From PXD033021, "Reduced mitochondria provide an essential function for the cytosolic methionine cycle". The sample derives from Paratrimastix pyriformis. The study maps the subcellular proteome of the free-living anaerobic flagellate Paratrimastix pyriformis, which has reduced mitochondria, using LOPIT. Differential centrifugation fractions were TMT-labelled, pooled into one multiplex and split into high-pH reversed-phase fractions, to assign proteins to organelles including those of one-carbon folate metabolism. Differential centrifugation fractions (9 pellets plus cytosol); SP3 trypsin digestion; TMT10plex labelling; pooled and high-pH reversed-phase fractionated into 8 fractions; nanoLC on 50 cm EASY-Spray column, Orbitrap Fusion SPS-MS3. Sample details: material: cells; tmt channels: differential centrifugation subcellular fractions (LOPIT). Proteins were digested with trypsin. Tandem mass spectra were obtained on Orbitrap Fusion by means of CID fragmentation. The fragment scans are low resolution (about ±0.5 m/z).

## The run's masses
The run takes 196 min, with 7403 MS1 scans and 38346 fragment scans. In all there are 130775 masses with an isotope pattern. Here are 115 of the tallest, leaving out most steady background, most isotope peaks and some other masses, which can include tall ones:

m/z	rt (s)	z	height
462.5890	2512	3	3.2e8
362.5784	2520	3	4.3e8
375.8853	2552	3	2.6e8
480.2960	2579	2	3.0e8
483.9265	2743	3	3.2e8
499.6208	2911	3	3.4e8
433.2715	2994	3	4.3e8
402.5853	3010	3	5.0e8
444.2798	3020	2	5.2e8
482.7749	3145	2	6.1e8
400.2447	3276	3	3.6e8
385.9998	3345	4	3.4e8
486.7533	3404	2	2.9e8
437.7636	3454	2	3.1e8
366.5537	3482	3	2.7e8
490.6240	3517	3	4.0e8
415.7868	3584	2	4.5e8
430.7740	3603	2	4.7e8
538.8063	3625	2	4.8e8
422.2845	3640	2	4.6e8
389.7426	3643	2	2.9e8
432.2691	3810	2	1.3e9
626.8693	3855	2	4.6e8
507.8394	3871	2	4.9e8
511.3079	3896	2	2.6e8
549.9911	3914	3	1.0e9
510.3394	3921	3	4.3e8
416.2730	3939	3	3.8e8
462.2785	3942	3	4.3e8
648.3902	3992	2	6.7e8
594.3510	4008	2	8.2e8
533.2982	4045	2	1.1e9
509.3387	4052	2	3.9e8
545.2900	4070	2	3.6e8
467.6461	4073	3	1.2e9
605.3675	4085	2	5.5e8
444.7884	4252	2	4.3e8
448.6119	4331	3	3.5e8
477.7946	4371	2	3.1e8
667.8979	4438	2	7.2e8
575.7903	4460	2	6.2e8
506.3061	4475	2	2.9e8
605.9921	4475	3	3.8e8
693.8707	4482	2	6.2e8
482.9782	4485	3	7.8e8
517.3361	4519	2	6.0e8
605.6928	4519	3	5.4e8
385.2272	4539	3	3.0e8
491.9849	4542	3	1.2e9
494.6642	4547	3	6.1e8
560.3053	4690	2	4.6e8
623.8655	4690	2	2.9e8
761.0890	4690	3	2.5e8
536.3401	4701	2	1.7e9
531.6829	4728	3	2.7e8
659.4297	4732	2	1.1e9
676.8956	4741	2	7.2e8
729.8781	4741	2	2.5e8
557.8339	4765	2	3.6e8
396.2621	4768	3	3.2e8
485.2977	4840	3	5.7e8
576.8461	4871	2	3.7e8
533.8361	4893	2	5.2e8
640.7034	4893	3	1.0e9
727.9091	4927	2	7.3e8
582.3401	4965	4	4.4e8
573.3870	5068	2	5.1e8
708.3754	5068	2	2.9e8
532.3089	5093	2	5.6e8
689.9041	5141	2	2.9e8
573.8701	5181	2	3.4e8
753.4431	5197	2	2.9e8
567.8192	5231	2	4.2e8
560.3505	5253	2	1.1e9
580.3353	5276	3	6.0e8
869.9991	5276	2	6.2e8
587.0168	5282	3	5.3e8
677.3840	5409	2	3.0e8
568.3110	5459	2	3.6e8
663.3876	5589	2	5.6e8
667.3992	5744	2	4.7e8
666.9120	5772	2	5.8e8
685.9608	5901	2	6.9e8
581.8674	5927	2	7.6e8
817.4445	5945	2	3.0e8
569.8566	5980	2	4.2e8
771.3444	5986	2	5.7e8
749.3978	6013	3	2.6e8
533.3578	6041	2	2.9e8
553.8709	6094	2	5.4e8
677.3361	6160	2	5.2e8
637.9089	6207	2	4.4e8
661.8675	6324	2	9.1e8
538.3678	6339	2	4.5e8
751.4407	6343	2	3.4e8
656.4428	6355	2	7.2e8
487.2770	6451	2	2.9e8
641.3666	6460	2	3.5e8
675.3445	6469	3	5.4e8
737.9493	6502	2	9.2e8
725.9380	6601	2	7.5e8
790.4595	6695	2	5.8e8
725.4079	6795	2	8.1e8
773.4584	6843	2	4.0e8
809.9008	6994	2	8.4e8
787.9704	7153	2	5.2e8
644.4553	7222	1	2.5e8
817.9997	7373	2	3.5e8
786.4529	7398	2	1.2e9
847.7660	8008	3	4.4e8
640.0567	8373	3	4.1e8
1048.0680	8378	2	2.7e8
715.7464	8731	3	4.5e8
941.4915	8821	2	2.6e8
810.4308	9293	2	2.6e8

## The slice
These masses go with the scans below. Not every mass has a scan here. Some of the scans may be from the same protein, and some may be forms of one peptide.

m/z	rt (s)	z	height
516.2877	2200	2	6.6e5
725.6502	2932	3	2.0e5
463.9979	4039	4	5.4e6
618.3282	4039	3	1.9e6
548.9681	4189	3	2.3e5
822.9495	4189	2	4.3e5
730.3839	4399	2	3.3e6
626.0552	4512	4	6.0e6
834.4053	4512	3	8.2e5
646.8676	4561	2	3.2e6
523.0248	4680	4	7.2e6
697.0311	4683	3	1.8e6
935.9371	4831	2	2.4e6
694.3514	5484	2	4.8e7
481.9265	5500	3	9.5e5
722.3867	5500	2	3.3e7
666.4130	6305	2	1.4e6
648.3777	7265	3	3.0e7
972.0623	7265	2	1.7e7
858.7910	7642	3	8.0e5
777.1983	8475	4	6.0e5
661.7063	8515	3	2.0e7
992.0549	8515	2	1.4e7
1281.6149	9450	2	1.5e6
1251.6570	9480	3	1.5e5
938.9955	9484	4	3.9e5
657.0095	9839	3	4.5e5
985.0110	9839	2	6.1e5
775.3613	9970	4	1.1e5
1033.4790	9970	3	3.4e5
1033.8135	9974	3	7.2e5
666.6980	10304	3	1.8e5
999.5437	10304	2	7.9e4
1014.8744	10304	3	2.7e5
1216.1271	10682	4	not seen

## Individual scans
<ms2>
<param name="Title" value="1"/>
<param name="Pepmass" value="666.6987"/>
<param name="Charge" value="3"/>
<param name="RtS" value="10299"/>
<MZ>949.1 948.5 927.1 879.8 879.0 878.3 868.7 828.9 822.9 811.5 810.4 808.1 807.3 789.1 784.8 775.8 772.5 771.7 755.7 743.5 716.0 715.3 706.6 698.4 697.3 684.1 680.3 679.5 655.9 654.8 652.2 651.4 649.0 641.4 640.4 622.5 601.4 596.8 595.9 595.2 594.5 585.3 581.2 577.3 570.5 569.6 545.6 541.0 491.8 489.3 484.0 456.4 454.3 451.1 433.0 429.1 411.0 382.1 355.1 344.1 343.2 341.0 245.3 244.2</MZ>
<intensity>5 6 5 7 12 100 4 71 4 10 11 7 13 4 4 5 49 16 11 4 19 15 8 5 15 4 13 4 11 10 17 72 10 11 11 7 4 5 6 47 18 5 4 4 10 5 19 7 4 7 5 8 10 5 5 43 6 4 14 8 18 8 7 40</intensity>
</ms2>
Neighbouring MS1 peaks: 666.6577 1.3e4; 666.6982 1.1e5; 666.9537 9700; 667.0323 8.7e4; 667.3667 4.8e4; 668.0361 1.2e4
Peptide candidates:
1) [+229.1629]-M[+15.9949]DDVTPQGVLGAILVPQ | high
Protein: Ribonuclease TUDOR 1 (PAPYR_394, A0ABQ8UVL2)
Fragment assignments: 244.2 [y2]; 343.2 [y3]; 456.4 [y4]; 545.6 [b8^2+]; 595.2 [b9^2+]; 640.4 [y6]; 651.4 [b10^2+]; 680.3 [b11^2+ or y7-NH3]; 697.3 [y7]; 698.4 [y7 isotope]; 715.3 [b12^2+]; 807.3 [b5]; 810.4 [y8]; 828.9 [b14^2+]; 878.3 [b15^2+]

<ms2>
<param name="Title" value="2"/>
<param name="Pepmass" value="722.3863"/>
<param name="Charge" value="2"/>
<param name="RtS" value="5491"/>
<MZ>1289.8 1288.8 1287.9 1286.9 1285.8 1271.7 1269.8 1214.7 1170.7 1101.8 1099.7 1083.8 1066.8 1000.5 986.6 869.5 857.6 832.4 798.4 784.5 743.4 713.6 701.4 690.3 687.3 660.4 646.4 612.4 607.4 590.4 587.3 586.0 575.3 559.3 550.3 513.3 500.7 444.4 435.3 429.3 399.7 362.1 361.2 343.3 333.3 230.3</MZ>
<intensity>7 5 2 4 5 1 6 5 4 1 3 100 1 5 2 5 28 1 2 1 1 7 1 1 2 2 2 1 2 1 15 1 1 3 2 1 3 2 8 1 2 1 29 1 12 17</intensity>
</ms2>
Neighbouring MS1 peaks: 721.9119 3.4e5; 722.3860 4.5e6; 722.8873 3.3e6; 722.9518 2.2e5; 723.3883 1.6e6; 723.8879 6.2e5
Peptide candidates:
1) [+229.1629]-MPEPNAMVAVR | very high
Protein: Ribonuclease TUDOR 1 (PAPYR_394, A0ABQ8UVL2)
Fragment assignments: 333.3 [a1]; 361.2 [b1]; 362.1 [b1 isotope]; 444.4 [y4]; 559.3 [a3]; 587.3 [b3]; 713.6 [p-H2O^2+]; 857.6 [y8]; 869.5 [b6]; 1000.5 [b7]; 1083.8 [y10]; 1099.7 [b8]; 1170.7 [b9]; 1269.8 [b10]

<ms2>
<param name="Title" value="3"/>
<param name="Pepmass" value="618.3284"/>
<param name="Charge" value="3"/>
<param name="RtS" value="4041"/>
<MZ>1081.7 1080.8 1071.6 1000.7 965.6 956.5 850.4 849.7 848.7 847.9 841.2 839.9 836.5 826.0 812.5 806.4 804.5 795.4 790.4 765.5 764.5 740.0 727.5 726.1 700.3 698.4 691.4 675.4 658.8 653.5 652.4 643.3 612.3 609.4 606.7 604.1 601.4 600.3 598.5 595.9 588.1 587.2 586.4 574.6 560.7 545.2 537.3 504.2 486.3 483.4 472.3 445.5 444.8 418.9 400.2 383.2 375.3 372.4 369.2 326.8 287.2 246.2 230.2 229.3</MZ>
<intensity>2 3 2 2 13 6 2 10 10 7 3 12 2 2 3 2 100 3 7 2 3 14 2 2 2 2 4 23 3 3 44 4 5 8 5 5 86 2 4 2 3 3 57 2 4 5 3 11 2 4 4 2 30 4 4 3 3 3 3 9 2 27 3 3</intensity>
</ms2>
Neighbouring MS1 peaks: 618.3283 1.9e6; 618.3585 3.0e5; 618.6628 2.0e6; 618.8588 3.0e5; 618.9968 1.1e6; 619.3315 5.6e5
Peptide candidates:
1) [+229.1629]-GIHDIAELRDEEAR | very high
Protein: Ribonuclease TUDOR 1 (PAPYR_394, A0ABQ8UVL2)
Fragment assignments: 246.2 [y2]; 326.8 [b4^2+]; 375.3 [y3]; 400.2 [b2]; 444.8 [y7^2+]; 483.4 [b7^2+]; 504.2 [y4]; 537.3 [b3]; 601.4 [y10^2+]; 652.4 [b4]; 653.5 [b4 isotope]; 658.8 [y11^2+]; 675.4 [b10^2+]; 740.0 [b11^2+]; 804.5 [b12^2+]; 836.5 [b6]; 839.9 [b13^2+]; 965.6 [b7]

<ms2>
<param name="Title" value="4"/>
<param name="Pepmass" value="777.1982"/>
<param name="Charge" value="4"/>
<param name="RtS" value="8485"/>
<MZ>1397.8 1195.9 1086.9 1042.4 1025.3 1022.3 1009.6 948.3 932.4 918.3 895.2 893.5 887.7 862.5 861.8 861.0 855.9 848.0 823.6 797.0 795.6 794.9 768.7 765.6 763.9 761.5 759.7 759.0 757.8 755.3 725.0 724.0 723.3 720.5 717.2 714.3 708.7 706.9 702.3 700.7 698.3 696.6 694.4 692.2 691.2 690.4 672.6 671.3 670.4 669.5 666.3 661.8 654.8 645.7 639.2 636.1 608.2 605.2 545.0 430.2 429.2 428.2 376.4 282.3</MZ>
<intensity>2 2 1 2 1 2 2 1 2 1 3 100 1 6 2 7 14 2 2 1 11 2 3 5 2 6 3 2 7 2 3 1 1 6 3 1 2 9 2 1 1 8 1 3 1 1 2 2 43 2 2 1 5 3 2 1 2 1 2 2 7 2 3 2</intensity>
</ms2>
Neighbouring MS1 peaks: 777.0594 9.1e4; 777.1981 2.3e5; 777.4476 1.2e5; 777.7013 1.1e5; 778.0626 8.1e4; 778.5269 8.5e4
Peptide candidates: not identified

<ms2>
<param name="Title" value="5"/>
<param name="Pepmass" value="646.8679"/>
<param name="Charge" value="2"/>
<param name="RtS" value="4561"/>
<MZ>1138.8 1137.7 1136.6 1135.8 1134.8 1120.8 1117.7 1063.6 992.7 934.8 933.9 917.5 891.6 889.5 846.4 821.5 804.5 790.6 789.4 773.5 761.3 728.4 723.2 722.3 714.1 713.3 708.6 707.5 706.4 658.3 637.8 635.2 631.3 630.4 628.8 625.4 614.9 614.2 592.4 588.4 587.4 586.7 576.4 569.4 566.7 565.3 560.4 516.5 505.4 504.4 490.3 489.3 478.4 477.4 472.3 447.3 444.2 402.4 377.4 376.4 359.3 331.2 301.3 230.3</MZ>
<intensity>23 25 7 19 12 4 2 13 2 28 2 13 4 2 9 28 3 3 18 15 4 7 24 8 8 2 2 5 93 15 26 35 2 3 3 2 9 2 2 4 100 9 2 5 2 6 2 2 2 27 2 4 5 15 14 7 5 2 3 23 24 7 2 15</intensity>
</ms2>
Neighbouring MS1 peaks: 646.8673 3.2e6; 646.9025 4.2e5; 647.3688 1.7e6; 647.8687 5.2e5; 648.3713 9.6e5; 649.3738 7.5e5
Peptide candidates:
1) [+229.1629]-EIDAMGAK[+229.1629] | very high
Protein: General transcription factor TFIIB (PAPYR_5375, A0ABQ8UHY4)
Fragment assignments: 331.2 [a1]; 359.3 [b1]; 376.4 [y1]; 377.4 [y1 isotope]; 444.2 [a2]; 447.3 [y2]; 472.3 [b2]; 504.4 [y3]; 505.4 [y3 isotope]; 569.4 [b3-H2O]; 587.4 [b3]; 588.4 [b3 isotope]; 630.4 [a4]; 635.2 [y4]; 637.8 [p-H2O^2+]; 658.3 [b4]; 706.4 [y5]; 707.5 [y5 isotope]; 789.4 [b5]; 804.5 [y6-NH3]; 821.5 [y6]; 846.4 [b6]; 889.5 [a7]; 917.5 [b7]

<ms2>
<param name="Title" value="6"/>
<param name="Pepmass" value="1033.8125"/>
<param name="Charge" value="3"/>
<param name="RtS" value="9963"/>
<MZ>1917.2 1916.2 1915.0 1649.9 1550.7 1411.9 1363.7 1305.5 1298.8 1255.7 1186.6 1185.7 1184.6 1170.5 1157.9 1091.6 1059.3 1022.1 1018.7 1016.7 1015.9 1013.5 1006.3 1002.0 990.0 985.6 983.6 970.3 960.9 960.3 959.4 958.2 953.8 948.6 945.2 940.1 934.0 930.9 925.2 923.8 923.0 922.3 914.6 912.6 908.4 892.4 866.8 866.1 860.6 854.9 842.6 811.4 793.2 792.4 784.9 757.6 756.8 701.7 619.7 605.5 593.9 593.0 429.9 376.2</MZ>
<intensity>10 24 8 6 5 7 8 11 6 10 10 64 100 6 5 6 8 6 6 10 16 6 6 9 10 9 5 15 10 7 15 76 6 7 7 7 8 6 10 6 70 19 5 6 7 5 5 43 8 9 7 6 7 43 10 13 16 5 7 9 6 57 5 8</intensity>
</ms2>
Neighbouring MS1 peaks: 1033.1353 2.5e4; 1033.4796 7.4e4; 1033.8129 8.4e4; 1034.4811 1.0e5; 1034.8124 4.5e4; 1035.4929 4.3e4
Peptide candidates:
1) [+229.1629]-QDPC[+57.0215]AMC[+57.0215]C[+57.0215]FLAFLAPPPQEEFQGR as its M+1 isotope | low
Protein: Ribonuclease TUDOR 1 (PAPYR_394, A0ABQ8UVL2), if the peptide is right
Fragment assignments: 593.0 [y10^2+]; 756.8 [b10^2+]; 784.9 [y14-H2O^2+]; 792.4 [b11^2+]; 866.1 [b12^2+]; 922.3 [b13^2+]; 958.2 [b14^2+]; 1184.6 [y10]; 1185.7 [y10 isotope]; 1255.7 [y11]; 1915.0 [b14]

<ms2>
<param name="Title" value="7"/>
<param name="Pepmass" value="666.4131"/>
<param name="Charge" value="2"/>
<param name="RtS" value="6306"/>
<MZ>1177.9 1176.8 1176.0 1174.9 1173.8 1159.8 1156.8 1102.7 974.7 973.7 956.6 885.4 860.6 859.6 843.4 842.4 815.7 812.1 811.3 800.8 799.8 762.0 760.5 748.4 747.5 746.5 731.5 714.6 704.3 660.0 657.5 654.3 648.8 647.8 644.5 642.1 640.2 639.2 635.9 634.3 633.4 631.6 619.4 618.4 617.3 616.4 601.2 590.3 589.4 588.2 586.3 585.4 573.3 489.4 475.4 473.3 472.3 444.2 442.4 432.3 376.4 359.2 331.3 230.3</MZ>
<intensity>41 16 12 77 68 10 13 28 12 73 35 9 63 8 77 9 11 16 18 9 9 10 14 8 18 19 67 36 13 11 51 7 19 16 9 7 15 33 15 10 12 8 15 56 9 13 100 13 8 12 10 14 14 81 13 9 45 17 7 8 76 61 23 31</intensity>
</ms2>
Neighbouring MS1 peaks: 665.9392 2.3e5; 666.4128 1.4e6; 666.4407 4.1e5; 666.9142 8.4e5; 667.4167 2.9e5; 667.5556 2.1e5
Peptide candidates:
1) [+229.1629]-EIEIELK[+229.1629] | very high
Protein: SHSP domain-containing protein (PAPYR_7803, A0ABQ8UES4)
Fragment assignments: 331.3 [a1]; 359.2 [b1]; 376.4 [y1]; 444.2 [a2]; 472.3 [b2]; 473.3 [b2 isotope]; 489.4 [y2]; 573.3 [a3]; 601.2 [b3]; 618.4 [y3]; 619.4 [y3 isotope]; 657.5 [p-H2O^2+]; 714.6 [b4]; 731.5 [y4]; 843.4 [b5]; 860.6 [y5]; 956.6 [b6]; 973.7 [y6]; 974.7 [y6 isotope]

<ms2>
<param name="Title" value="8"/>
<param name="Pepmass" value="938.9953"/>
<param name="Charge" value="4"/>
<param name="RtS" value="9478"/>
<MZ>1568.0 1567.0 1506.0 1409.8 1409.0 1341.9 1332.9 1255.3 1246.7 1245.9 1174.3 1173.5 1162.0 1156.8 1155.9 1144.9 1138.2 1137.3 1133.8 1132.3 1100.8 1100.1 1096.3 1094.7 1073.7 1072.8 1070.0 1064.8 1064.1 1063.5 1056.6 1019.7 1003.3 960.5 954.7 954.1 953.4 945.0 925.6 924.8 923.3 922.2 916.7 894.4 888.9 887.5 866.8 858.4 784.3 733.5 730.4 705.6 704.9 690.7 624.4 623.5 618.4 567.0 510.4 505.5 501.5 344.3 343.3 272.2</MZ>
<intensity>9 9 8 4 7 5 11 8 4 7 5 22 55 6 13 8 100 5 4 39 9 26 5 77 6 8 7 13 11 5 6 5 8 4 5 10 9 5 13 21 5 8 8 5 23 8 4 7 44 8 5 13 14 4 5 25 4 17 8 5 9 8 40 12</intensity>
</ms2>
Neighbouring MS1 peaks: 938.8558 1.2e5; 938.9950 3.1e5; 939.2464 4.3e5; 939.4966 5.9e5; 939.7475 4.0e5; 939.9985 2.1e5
Peptide candidates:
1) [+229.1629]-C[+57.0215]VTSGATIIIYGTPQGGPPPENQITLEC[+57.0215]LLAPR | high
Protein: Ribonuclease TUDOR 1 (PAPYR_394, A0ABQ8UVL2)
Fragment assignments: 272.2 [y2]; 343.3 [y3]; 567.0 [b9^2+]; 623.5 [b10^2+]; 704.9 [b11^2+]; 733.5 [b12^2+]; 784.3 [b13^2+]; 858.4 [y7]; 924.8 [y16^2+]; 953.4 [y17^2+ or b17^2+]; 954.7 [y8-NH3]; 1019.7 [b8]; 1072.8 [y9]; 1073.7 [y9 isotope]; 1144.9 [y21^2+]; 1173.5 [y22^2+]; 1245.9 [b10]; 1246.7 [b10 isotope]; 1409.0 [b11]; 1567.0 [b13]; 1568.0 [b13 isotope]

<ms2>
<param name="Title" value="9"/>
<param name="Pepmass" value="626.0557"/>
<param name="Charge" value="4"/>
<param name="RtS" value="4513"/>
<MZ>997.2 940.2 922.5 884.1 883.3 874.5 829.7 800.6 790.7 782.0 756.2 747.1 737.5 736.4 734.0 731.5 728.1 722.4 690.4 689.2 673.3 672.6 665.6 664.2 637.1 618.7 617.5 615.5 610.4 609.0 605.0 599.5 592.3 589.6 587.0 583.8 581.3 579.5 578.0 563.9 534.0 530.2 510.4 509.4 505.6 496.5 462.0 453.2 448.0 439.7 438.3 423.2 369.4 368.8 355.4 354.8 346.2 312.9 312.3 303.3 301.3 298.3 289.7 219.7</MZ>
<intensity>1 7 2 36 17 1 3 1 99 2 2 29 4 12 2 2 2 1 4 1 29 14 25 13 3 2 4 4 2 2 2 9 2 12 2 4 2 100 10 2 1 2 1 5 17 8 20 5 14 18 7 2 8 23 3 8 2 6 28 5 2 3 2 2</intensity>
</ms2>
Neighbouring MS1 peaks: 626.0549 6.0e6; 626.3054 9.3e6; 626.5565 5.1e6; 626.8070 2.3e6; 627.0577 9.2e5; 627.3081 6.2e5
Peptide candidates:
1) [+229.1629]-AHANLWSYGDVRPDEEEQR | very high
Protein: Ribonuclease TUDOR 1 (PAPYR_394, A0ABQ8UVL2)
Fragment assignments: 219.7 [b2^2+]; 303.3 [y2]; 312.3 [b4^2+]; 368.8 [b5^2+]; 438.3 [b2]; 462.0 [b6^2+]; 505.6 [b7^2+]; 509.4 [b3]; 510.4 [b3 isotope]; 579.5 [y9^2+]; 589.6 [y14^3+]; 615.5 [b9^2+]; 637.1 [y10^2+]; 665.6 [y11^2+]; 673.3 [y5-NH3 or b10^2+]; 690.4 [y5]; 736.4 [b5]; 737.5 [b5 isotope]; 747.1 [y12^2+]; 790.7 [y13^2+]; 883.3 [y14^2+]; 940.2 [y15^2+]

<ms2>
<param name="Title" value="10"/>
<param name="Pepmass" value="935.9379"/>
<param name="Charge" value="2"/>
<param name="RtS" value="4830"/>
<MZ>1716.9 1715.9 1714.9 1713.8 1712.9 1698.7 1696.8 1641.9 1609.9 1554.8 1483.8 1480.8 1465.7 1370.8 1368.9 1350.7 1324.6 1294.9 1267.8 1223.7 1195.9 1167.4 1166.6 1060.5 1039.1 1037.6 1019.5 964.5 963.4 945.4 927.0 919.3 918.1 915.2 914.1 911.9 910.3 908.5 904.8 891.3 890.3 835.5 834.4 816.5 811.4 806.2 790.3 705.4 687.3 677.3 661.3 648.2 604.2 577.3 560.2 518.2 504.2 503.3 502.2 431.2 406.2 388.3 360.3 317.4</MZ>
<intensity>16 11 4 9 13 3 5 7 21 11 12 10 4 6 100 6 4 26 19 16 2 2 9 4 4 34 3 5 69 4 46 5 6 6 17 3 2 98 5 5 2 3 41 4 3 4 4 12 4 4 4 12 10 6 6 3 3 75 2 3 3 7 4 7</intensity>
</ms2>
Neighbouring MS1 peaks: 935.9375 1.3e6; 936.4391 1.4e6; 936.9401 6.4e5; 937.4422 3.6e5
Peptide candidates:
1) [+229.1629]-SADTTEEPYAWESR | very high
Protein: Ribonuclease TUDOR 1 (PAPYR_394, A0ABQ8UVL2)
Fragment assignments: 317.4 [b1]; 360.3 [a2]; 388.3 [b2]; 503.3 [b3]; 504.2 [b3 isotope]; 577.3 [y4]; 604.2 [b4]; 648.2 [y5]; 687.3 [b5-H2O]; 705.4 [b5]; 811.4 [y6]; 816.5 [b6-H2O]; 834.4 [b6]; 835.5 [b6 isotope]; 908.5 [y7]; 927.0 [p-H2O^2+]; 945.4 [b7-H2O]; 963.4 [b7]; 964.5 [b7 isotope]; 1019.5 [y8-H2O]; 1037.6 [y8]; 1060.5 [b8]; 1166.6 [y9]; 1167.4 [y9 isotope]; 1223.7 [b9]; 1267.8 [y10]; 1294.9 [b10]; 1350.7 [y11-H2O]; 1368.9 [y11]; 1465.7 [y12-H2O]; 1480.8 [b11]; 1483.8 [y12]; 1554.8 [y13]; 1609.9 [b12]; 1696.8 [b13]

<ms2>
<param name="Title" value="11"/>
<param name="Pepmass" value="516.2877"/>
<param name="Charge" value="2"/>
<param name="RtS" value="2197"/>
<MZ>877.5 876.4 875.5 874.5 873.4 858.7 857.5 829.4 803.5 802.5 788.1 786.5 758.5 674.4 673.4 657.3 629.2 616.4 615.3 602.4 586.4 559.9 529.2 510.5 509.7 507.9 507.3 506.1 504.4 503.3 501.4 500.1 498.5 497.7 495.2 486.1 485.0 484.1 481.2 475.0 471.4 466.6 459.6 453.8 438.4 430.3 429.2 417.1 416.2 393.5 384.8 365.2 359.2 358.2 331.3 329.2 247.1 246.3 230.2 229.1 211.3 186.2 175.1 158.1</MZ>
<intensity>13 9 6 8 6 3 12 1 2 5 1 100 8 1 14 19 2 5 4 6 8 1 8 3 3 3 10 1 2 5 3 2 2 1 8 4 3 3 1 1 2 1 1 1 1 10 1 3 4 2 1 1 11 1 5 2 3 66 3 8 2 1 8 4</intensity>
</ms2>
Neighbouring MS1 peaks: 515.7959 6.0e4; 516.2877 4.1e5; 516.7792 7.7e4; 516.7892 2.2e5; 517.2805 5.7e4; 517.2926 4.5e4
Peptide candidates:
1) [+229.1629]-EAVGAEAR | very high
Protein: Ribonuclease TUDOR 1 (PAPYR_394, A0ABQ8UVL2)
Fragment assignments: 158.1 [y1-NH3]; 175.1 [y1]; 229.1 [y2-NH3]; 246.3 [y2]; 331.3 [a1]; 359.2 [b1]; 430.3 [b2]; 501.4 [a3]; 503.3 [y5]; 504.4 [y5 isotope]; 507.3 [p-H2O^2+]; 529.2 [b3]; 586.4 [b4]; 602.4 [y6]; 657.3 [b5]; 673.4 [y7]; 674.4 [y7 isotope]; 758.5 [a6]; 786.5 [b6]; 857.5 [b7]; 858.7 [b7 isotope]

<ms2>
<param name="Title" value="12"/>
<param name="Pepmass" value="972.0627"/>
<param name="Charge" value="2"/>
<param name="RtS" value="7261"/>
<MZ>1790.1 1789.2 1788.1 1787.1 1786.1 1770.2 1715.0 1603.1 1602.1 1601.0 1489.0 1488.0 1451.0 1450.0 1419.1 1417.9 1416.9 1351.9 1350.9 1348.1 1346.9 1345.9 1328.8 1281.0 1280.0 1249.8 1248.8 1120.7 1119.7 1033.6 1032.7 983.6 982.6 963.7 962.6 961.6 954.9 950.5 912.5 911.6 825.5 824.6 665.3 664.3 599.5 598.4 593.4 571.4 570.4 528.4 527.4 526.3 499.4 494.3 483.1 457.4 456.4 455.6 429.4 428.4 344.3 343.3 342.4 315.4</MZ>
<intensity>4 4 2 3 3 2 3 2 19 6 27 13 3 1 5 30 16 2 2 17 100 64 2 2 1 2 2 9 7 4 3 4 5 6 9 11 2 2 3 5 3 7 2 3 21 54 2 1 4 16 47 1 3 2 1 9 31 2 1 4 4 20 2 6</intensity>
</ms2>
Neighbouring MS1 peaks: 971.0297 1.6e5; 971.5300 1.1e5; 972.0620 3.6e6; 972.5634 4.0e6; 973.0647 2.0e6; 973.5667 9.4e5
Peptide candidates:
1) [+229.1629]-LLAAPESAPTVAVYGVR | very high
Protein: Ribonuclease TUDOR 1 (PAPYR_394, A0ABQ8UVL2)
Fragment assignments: 315.4 [a1]; 343.3 [b1]; 428.4 [a2]; 456.4 [b2]; 457.4 [b2 isotope]; 494.3 [y4]; 499.4 [a3]; 527.4 [b3]; 528.4 [b3 isotope]; 570.4 [a4]; 593.4 [y5]; 598.4 [b4]; 599.5 [b4 isotope]; 664.3 [y6]; 665.3 [y6 isotope]; 824.6 [b6]; 825.5 [b6 isotope]; 911.6 [b7]; 912.5 [b7 isotope]; 961.6 [y9]; 982.6 [b8]; 983.6 [b8 isotope]; 1032.7 [y10]; 1119.7 [y11]; 1248.8 [y12]; 1345.9 [y13]; 1350.9 [b12]; 1416.9 [y14]; 1450.0 [b13]; 1488.0 [y15]; 1601.0 [y16]

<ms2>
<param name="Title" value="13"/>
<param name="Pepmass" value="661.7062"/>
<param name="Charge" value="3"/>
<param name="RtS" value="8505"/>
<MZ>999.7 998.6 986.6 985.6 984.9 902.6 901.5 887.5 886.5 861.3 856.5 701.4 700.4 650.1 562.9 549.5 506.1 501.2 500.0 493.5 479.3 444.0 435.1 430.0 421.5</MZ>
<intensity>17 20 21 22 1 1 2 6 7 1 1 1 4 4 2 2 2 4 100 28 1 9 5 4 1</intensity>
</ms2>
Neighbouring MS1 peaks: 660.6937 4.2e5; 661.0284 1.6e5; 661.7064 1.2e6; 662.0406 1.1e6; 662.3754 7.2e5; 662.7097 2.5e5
Peptide candidates:
1) [+229.1629]-VWANWVPPVVASTTAR | high
Protein: Ribonuclease TUDOR 1 (PAPYR_394, A0ABQ8UVL2)
Fragment assignments: 444.0 [b5^2+]; 493.5 [b6^2+]; 500.0 [y10^2+]; 700.4 [b4]; 701.4 [b4 isotope]; 886.5 [b5]; 901.5 [y9]; 902.6 [y9 isotope]; 985.6 [b6]; 998.6 [y10]

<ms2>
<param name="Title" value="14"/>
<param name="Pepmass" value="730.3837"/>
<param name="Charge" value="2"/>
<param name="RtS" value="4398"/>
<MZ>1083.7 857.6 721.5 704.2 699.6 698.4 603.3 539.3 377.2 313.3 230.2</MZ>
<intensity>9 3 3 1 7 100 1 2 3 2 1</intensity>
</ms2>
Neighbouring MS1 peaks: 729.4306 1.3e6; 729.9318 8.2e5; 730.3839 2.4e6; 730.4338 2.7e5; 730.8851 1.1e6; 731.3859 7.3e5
Relative to scan 2, the neutral mass is about 15.99 Da heavier. Shared peaks include that scan's y10. Shifted by that mass: that scan's b1 to 377.2, b3 to 603.3.
Peptide candidates:
1) [+229.1629]-M[+15.9949]PEPNAMVAVR | low
Protein: Ribonuclease TUDOR 1 (PAPYR_394, A0ABQ8UVL2), if the peptide is right
Fragment assignments: 377.2 [b1]; 603.3 [b3]; 721.5 [p-H2O^2+]; 1083.7 [y10]

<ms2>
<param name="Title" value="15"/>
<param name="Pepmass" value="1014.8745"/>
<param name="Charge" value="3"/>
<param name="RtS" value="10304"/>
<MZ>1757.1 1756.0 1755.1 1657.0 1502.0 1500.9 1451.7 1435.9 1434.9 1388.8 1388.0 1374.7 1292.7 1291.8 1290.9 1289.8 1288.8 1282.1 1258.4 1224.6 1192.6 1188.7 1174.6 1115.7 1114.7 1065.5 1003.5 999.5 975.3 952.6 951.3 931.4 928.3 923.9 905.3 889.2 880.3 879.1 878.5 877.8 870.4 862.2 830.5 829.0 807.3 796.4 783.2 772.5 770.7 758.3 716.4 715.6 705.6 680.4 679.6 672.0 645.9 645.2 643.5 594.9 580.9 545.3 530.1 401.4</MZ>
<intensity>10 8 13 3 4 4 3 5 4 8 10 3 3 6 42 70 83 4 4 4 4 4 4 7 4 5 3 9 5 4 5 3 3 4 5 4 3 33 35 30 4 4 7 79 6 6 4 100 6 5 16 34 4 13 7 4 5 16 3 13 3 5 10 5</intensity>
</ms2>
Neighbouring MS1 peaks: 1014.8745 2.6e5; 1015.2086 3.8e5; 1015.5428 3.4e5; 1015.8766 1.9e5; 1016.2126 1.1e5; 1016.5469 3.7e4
Relative to scan 1, this peptide measures about 1044.53 Da heavier. The two peak together, so the shorter may have broken off the longer in the ion source. The peaks in common include scan 1's b9^2+, b12^2+ and b15^2+. Moved by the same mass: scan 1's y2 to 1288.8 (y11 here), y3 to 1388.0 (y12 here), y4 to 1500.9 (y13 here).
Peptide candidates:
1) [+229.1629]-M[+15.9949]DDVTPQGVLGAILVPQGDM[+15.9949]TLELIR | high
Protein: Ribonuclease TUDOR 1 (PAPYR_394, A0ABQ8UVL2)
Fragment assignments: 401.4 [y3]; 530.1 [y4]; 594.9 [b9^2+]; 643.5 [y5]; 645.2 [y11^2+]; 715.6 [b12^2+]; 877.8 [b15^2+]; 928.3 [y17^2+]; 1174.6 [y10-NH3]; 1188.7 [b9]; 1288.8 [y11]; 1289.8 [y11 isotope]; 1388.0 [y12]; 1388.8 [y12 isotope]; 1434.9 [b25^2+]; 1500.9 [y13]; 1502.0 [y13 isotope]; 1755.1 [b15]; 1756.0 [b15 isotope]

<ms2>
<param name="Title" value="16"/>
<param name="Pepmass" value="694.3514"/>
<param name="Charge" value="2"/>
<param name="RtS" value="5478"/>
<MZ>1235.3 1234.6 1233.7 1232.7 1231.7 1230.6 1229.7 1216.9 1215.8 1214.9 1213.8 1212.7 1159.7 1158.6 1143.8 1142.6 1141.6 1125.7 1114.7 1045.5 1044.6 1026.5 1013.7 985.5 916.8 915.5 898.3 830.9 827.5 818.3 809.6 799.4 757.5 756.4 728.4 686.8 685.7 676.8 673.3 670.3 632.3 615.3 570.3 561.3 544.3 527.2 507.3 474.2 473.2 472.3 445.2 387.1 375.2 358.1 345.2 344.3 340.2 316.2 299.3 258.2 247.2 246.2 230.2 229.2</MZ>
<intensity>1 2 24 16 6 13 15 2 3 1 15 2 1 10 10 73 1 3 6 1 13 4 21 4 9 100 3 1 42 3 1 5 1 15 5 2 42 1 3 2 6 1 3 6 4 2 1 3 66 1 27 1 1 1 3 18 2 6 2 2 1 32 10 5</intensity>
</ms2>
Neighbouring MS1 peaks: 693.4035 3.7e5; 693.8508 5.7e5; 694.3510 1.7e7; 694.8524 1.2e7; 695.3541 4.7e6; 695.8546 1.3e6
Peptide candidates:
1) [+229.1629]-NEPWAWEAR | very high
Protein: Ribonuclease TUDOR 1 (PAPYR_394, A0ABQ8UVL2)
Fragment assignments: 229.2 [y2-NH3]; 246.2 [y2]; 316.2 [a1]; 344.3 [b1]; 445.2 [a2]; 473.2 [b2]; 474.2 [b2 isotope]; 544.3 [y4-NH3]; 561.3 [y4]; 570.3 [b3]; 632.3 [y5]; 685.7 [p-H2O^2+]; 728.4 [a4]; 756.4 [b4]; 757.5 [b4 isotope]; 799.4 [a5]; 818.3 [y6]; 827.5 [b5]; 915.5 [y7]; 985.5 [a6]; 1013.7 [b6]; 1026.5 [y8-H2O]; 1044.6 [y8]; 1045.5 [y8 isotope]; 1114.7 [a7]; 1125.7 [b7-NH3]; 1142.6 [b7]; 1143.8 [b7 isotope]; 1213.8 [b8]; 1214.9 [b8 isotope]

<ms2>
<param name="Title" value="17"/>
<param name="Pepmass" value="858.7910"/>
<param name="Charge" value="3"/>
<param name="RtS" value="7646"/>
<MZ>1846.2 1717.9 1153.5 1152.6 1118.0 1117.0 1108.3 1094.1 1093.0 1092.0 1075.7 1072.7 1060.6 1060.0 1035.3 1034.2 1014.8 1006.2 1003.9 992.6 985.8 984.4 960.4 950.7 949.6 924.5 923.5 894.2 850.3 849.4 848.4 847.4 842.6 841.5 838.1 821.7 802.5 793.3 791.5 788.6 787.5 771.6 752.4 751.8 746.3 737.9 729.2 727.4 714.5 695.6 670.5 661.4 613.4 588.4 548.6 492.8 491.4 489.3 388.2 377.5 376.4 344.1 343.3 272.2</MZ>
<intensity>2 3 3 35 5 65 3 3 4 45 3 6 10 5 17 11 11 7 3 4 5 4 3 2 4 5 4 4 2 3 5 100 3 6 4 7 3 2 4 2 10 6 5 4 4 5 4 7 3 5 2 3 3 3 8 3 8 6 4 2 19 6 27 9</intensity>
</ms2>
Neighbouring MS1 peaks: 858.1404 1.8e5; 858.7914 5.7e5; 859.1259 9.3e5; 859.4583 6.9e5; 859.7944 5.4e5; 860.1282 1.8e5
Relative to scan 8, this peptide measures about 1178.60 Da lighter. Recurring here: scan 8's y2, y3, y9 and y16^2+. Shifted by that mass: scan 8's b13 to 388.2 (b2 here).
Peptide candidates:
1) [+229.1629]-GTPQGGPPPENQITLEC[+57.0215]LLAPR | high
Protein: Ribonuclease TUDOR 1 (PAPYR_394, A0ABQ8UVL2)
Fragment assignments: 272.2 [y2]; 343.3 [y3]; 388.2 [b2]; 613.4 [b4]; 670.5 [b5]; 695.6 [b12^2+]; 714.5 [y12^2+]; 727.4 [b6]; 802.5 [b14^2+]; 841.5 [y7-NH3]; 842.6 [y7-NH3 isotope]; 923.5 [b16^2+]; 924.5 [y16^2+]; 1060.0 [b18^2+]; 1072.7 [y9]; 1117.0 [b19^2+]; 1152.6 [b20^2+]; 1846.2 [b16]

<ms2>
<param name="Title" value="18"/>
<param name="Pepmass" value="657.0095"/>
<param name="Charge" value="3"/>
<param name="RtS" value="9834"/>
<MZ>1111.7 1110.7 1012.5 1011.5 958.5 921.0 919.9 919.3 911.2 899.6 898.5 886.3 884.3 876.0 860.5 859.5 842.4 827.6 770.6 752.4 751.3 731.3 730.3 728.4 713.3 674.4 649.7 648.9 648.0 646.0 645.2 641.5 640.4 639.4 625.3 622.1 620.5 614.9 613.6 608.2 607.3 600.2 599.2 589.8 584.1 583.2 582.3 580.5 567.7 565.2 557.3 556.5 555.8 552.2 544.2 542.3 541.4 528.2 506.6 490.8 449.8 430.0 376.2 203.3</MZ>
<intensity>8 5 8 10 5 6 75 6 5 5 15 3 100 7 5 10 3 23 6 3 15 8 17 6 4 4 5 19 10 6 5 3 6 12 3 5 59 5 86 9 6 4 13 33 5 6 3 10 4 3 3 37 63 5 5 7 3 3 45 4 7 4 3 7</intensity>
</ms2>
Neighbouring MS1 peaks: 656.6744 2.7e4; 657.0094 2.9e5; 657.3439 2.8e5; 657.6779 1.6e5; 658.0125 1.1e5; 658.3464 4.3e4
Peptide candidates:
1) [+229.1629]-DYGSVFLVEGNENLAL | high
Protein: Ribonuclease TUDOR 1 (PAPYR_394, A0ABQ8UVL2)
Fragment assignments: 203.3 [y2]; 506.6 [b7^2+]; 541.4 [y5-H2O]; 542.3 [y5-NH3]; 555.8 [b8^2+]; 565.2 [b3]; 620.5 [b9^2+]; 648.9 [b10^2+]; 713.3 [y7-NH3]; 730.3 [y7]; 731.3 [y7 isotope]; 751.3 [b5]; 752.4 [b5 isotope]; 827.6 [b13^2+]; 859.5 [y8]; 860.5 [y8 isotope]; 884.3 [b14^2+]; 898.5 [b6]; 899.6 [b6 isotope]; 919.9 [b15^2+]; 958.5 [y9]; 1011.5 [b7]; 1110.7 [b8]

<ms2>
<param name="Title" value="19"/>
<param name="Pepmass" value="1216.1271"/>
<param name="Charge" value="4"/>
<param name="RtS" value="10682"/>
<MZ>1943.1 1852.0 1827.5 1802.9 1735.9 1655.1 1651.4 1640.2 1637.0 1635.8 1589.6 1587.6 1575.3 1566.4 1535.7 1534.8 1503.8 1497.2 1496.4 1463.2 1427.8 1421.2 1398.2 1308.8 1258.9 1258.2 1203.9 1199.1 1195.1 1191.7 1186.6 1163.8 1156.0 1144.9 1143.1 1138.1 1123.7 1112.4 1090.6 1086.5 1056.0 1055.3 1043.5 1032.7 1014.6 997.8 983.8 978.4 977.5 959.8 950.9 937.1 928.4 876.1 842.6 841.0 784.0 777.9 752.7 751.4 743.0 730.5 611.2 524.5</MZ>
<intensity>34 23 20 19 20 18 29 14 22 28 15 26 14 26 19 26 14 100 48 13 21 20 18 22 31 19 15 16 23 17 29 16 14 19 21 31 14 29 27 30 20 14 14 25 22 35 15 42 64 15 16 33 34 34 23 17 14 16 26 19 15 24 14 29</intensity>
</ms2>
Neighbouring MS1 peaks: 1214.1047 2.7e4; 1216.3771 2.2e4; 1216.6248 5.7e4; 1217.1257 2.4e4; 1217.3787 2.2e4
Peptide candidates:
1) [+229.1629]-VLDVDAPHALVNYIDYDTESDVDLSPSTPVMVALPEEFVK[+229.1629] | high
Protein: Ribonuclease TUDOR 1 (PAPYR_394, A0ABQ8UVL2)
Fragment assignments: 751.4 [y4]; 842.6 [b6]; 937.1 [y15^2+]; 977.5 [y6]; 978.4 [y6 isotope]; 1014.6 [b16^2+]; 1090.6 [y7]; 1534.8 [b26-H2O^2+]; 1587.6 [b27^2+ or y12]; 1735.9 [b30^2+]; 1943.1 [b34^2+]

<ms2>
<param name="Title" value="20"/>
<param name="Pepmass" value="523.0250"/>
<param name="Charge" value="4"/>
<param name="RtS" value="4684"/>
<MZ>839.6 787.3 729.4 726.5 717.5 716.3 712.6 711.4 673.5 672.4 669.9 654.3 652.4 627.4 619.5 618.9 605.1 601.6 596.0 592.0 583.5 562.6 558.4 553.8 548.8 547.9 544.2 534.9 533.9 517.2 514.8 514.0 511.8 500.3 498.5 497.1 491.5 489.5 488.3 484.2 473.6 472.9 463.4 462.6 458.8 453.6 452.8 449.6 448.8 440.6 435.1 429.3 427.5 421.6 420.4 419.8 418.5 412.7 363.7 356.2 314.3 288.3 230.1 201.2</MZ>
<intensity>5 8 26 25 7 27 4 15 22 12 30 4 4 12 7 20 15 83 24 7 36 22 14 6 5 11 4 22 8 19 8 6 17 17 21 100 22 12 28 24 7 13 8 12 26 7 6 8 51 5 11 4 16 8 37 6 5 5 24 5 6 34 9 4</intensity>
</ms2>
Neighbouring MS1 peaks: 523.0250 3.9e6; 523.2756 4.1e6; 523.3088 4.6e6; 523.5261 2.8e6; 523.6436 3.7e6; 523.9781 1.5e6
Peptide candidates:
1) [+229.1629]-WQENHAAGIHDIAELR | very high
Protein: Ribonuclease TUDOR 1 (PAPYR_394, A0ABQ8UVL2)
Fragment assignments: 288.3 [y2]; 427.5 [y7^2+]; 435.1 [y12^3+]; 484.2 [y8^2+]; 488.3 [y4]; 489.5 [y4 isotope]; 497.1 [b11^3+]; 498.5 [b6^2+]; 533.9 [b7^2+]; 534.9 [b12^3+]; 547.9 [y10^2+]; 562.6 [b8^2+]; 583.5 [y11^2+]; 601.6 [y5]; 618.9 [b9^2+]; 673.5 [b3]; 716.3 [y6]; 717.5 [y6 isotope]; 787.3 [b4]

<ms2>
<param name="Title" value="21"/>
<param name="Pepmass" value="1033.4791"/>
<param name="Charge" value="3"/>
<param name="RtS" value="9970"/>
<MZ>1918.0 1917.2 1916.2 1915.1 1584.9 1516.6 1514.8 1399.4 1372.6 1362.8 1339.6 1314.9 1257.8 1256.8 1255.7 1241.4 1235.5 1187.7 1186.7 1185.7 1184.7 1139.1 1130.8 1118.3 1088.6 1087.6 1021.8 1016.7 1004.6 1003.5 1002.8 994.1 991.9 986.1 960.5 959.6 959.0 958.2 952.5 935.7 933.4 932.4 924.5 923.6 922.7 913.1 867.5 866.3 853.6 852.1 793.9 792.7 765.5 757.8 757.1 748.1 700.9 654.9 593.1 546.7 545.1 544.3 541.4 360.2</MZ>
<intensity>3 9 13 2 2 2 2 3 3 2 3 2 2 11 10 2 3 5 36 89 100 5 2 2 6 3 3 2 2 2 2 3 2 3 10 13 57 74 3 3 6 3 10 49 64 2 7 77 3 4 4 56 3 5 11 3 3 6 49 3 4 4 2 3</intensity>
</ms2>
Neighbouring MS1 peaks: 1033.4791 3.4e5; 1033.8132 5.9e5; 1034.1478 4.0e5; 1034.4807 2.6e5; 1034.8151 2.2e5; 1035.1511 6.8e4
Peptide candidates:
1) [+229.1629]-QDPC[+57.0215]AMC[+57.0215]C[+57.0215]FLAFLAPPPQEEFQGR | high
Protein: Ribonuclease TUDOR 1 (PAPYR_394, A0ABQ8UVL2)
Fragment assignments: 360.2 [y3]; 544.3 [y9^2+]; 593.1 [y10^2+]; 757.1 [b10^2+]; 765.5 [y6]; 792.7 [b11^2+]; 866.3 [b12^2+]; 922.7 [b13^2+]; 932.4 [b6]; 958.2 [b14^2+]; 1087.6 [y9]; 1184.7 [y10]; 1185.7 [y10 isotope]; 1235.5 [b8-NH3]; 1255.7 [y11]; 1256.8 [y21-NH3^2+]; 1399.4 [b9]

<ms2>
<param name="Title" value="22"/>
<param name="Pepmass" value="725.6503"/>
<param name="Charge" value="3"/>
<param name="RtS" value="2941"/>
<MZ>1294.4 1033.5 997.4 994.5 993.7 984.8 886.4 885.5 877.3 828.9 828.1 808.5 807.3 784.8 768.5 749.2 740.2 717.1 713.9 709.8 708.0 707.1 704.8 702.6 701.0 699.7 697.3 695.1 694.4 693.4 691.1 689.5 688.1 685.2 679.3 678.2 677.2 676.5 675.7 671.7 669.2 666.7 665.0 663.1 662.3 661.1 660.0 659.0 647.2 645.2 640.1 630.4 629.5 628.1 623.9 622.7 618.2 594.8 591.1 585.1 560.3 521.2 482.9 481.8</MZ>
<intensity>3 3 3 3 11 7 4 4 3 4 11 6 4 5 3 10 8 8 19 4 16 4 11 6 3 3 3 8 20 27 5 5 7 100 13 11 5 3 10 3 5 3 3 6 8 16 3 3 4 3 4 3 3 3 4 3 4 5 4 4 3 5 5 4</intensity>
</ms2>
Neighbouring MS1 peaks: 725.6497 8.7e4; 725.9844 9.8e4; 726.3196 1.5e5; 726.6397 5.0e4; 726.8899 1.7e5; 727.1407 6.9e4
Peptide candidates:
1) [+42.0106]-M[+15.9949]DTDSAQPTHPQDDSDK[+229.1629] | very high
Protein: Uncharacterized protein (PAPYR_9609, A0ABQ8UC45)
Fragment assignments: 521.2 [b4]; 679.3 [b6]; 685.2 [y10^2+]; 693.4 [y4]; 740.2 [y11-H2O^2+ or y11-NH3^2+]; 749.2 [y11^2+]; 807.3 [b7]; 808.5 [y5]; 828.1 [y13^2+]; 885.5 [y14^2+]; 993.7 [y16^2+]; 1033.5 [y7]

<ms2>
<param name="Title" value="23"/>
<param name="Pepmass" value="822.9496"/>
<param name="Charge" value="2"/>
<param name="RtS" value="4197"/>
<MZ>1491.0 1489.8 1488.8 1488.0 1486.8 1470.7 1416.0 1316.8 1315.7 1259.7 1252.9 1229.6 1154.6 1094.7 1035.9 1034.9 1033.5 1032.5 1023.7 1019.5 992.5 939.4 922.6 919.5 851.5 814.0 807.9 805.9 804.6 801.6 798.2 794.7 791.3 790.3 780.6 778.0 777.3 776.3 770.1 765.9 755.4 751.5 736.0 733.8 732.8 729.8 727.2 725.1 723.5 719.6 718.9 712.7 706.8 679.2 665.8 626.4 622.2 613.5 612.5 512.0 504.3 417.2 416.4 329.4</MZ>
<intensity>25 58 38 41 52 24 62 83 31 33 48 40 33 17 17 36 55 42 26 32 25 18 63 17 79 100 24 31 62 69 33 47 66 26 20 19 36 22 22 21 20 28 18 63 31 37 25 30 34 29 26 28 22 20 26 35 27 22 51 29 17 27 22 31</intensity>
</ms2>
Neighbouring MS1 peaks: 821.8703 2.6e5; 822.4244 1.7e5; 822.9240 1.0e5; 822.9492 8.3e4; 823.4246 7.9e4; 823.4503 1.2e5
Peptide candidates:
1) [+229.1629]-YGTATAPGAPVAPSR | high
Protein: FKBP12-associated protein 1 (PAPYR_4190, A0ABQ8UKQ5)
Fragment assignments: 626.4 [y6]; 723.5 [b5]; 794.7 [b6]; 814.0 [p-H2O^2+]; 851.5 [y9]; 922.6 [y10]; 1019.5 [b9]; 1023.7 [y11]; 1094.7 [y12]; 1252.9 [y14]; 1470.7 [b14]

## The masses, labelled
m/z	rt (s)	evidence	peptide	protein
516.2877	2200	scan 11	[+229.1629]-EAVGAEAR	Ribonuclease TUDOR 1 (A0ABQ8UVL2)
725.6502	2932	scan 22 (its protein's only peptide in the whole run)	[+42.0106]-M[+15.9949]DTDSAQPTHPQDDSDK[+229.1629]	Uncharacterized protein (A0ABQ8UC45) (rests on one peptide)
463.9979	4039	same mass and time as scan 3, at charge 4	[+229.1629]-GIHDIAELRDEEAR	Ribonuclease TUDOR 1 (A0ABQ8UVL2)
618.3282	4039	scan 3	[+229.1629]-GIHDIAELRDEEAR	Ribonuclease TUDOR 1 (A0ABQ8UVL2)
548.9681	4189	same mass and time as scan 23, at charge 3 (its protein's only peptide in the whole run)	[+229.1629]-YGTATAPGAPVAPSR	FKBP12-associated protein 1 (A0ABQ8UKQ5) (rests on one peptide)
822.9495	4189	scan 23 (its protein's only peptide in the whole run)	[+229.1629]-YGTATAPGAPVAPSR	FKBP12-associated protein 1 (A0ABQ8UKQ5) (rests on one peptide)
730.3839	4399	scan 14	[+229.1629]-M[+15.9949]PEPNAMVAVR (uncertain)	Ribonuclease TUDOR 1 (A0ABQ8UVL2), if the peptide is right
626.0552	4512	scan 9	[+229.1629]-AHANLWSYGDVRPDEEEQR	Ribonuclease TUDOR 1 (A0ABQ8UVL2)
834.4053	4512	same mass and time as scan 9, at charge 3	[+229.1629]-AHANLWSYGDVRPDEEEQR	Ribonuclease TUDOR 1 (A0ABQ8UVL2)
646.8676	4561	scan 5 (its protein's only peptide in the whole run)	[+229.1629]-EIDAMGAK[+229.1629]	General transcription factor TFIIB (A0ABQ8UHY4) (rests on one peptide)
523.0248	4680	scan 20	[+229.1629]-WQENHAAGIHDIAELR	Ribonuclease TUDOR 1 (A0ABQ8UVL2)
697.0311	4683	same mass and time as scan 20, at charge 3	[+229.1629]-WQENHAAGIHDIAELR	Ribonuclease TUDOR 1 (A0ABQ8UVL2)
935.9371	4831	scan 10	[+229.1629]-SADTTEEPYAWESR	Ribonuclease TUDOR 1 (A0ABQ8UVL2)
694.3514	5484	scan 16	[+229.1629]-NEPWAWEAR	Ribonuclease TUDOR 1 (A0ABQ8UVL2)
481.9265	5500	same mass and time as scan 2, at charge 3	[+229.1629]-MPEPNAMVAVR	Ribonuclease TUDOR 1 (A0ABQ8UVL2)
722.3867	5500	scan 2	[+229.1629]-MPEPNAMVAVR	Ribonuclease TUDOR 1 (A0ABQ8UVL2)
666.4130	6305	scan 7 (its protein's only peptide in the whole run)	[+229.1629]-EIEIELK[+229.1629]	SHSP domain-containing protein (A0ABQ8UES4) (rests on one peptide)
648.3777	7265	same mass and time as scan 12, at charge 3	[+229.1629]-LLAAPESAPTVAVYGVR	Ribonuclease TUDOR 1 (A0ABQ8UVL2)
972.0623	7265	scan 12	[+229.1629]-LLAAPESAPTVAVYGVR	Ribonuclease TUDOR 1 (A0ABQ8UVL2)
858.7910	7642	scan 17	[+229.1629]-GTPQGGPPPENQITLEC[+57.0215]LLAPR	Ribonuclease TUDOR 1 (A0ABQ8UVL2)
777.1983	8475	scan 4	no label	-
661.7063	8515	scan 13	[+229.1629]-VWANWVPPVVASTTAR	Ribonuclease TUDOR 1 (A0ABQ8UVL2)
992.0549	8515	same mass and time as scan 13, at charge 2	[+229.1629]-VWANWVPPVVASTTAR	Ribonuclease TUDOR 1 (A0ABQ8UVL2)
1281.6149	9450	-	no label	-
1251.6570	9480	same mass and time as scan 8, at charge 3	[+229.1629]-C[+57.0215]VTSGATIIIYGTPQGGPPPENQITLEC[+57.0215]LLAPR	Ribonuclease TUDOR 1 (A0ABQ8UVL2)
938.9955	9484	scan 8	[+229.1629]-C[+57.0215]VTSGATIIIYGTPQGGPPPENQITLEC[+57.0215]LLAPR	Ribonuclease TUDOR 1 (A0ABQ8UVL2)
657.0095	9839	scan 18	[+229.1629]-DYGSVFLVEGNENLAL	Ribonuclease TUDOR 1 (A0ABQ8UVL2)
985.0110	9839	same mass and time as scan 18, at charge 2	[+229.1629]-DYGSVFLVEGNENLAL	Ribonuclease TUDOR 1 (A0ABQ8UVL2)
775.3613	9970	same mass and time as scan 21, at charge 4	[+229.1629]-QDPC[+57.0215]AMC[+57.0215]C[+57.0215]FLAFLAPPPQEEFQGR	Ribonuclease TUDOR 1 (A0ABQ8UVL2)
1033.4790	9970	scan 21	[+229.1629]-QDPC[+57.0215]AMC[+57.0215]C[+57.0215]FLAFLAPPPQEEFQGR	Ribonuclease TUDOR 1 (A0ABQ8UVL2)
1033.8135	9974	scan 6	[+229.1629]-QDPC[+57.0215]AMC[+57.0215]C[+57.0215]FLAFLAPPPQEEFQGR as its M+1 isotope (uncertain)	Ribonuclease TUDOR 1 (A0ABQ8UVL2), if the peptide is right
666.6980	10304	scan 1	[+229.1629]-M[+15.9949]DDVTPQGVLGAILVPQ	Ribonuclease TUDOR 1 (A0ABQ8UVL2)
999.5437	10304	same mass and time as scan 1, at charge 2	[+229.1629]-M[+15.9949]DDVTPQGVLGAILVPQ	Ribonuclease TUDOR 1 (A0ABQ8UVL2)
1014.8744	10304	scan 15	[+229.1629]-M[+15.9949]DDVTPQGVLGAILVPQGDM[+15.9949]TLELIR	Ribonuclease TUDOR 1 (A0ABQ8UVL2)
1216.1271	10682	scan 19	[+229.1629]-VLDVDAPHALVNYIDYDTESDVDLSPSTPVMVALPEEFVK[+229.1629]	Ribonuclease TUDOR 1 (A0ABQ8UVL2)

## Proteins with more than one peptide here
- Scans 1, 2, 3, 8, 9, 10, 11, 12, 13, 15, 16, 17, 18, 19, 20 and 21: 16 peptides of Ribonuclease TUDOR 1 (PAPYR_394, A0ABQ8UVL2). These scans cover residues 11-43, 46-59, 85-100, 141-161, 208-215, 231-256, 292-307, 361-369, 696-712, 716-726, 736-799 and 888-906 of its 917 residues. Scans 6 and 14 may belong here too.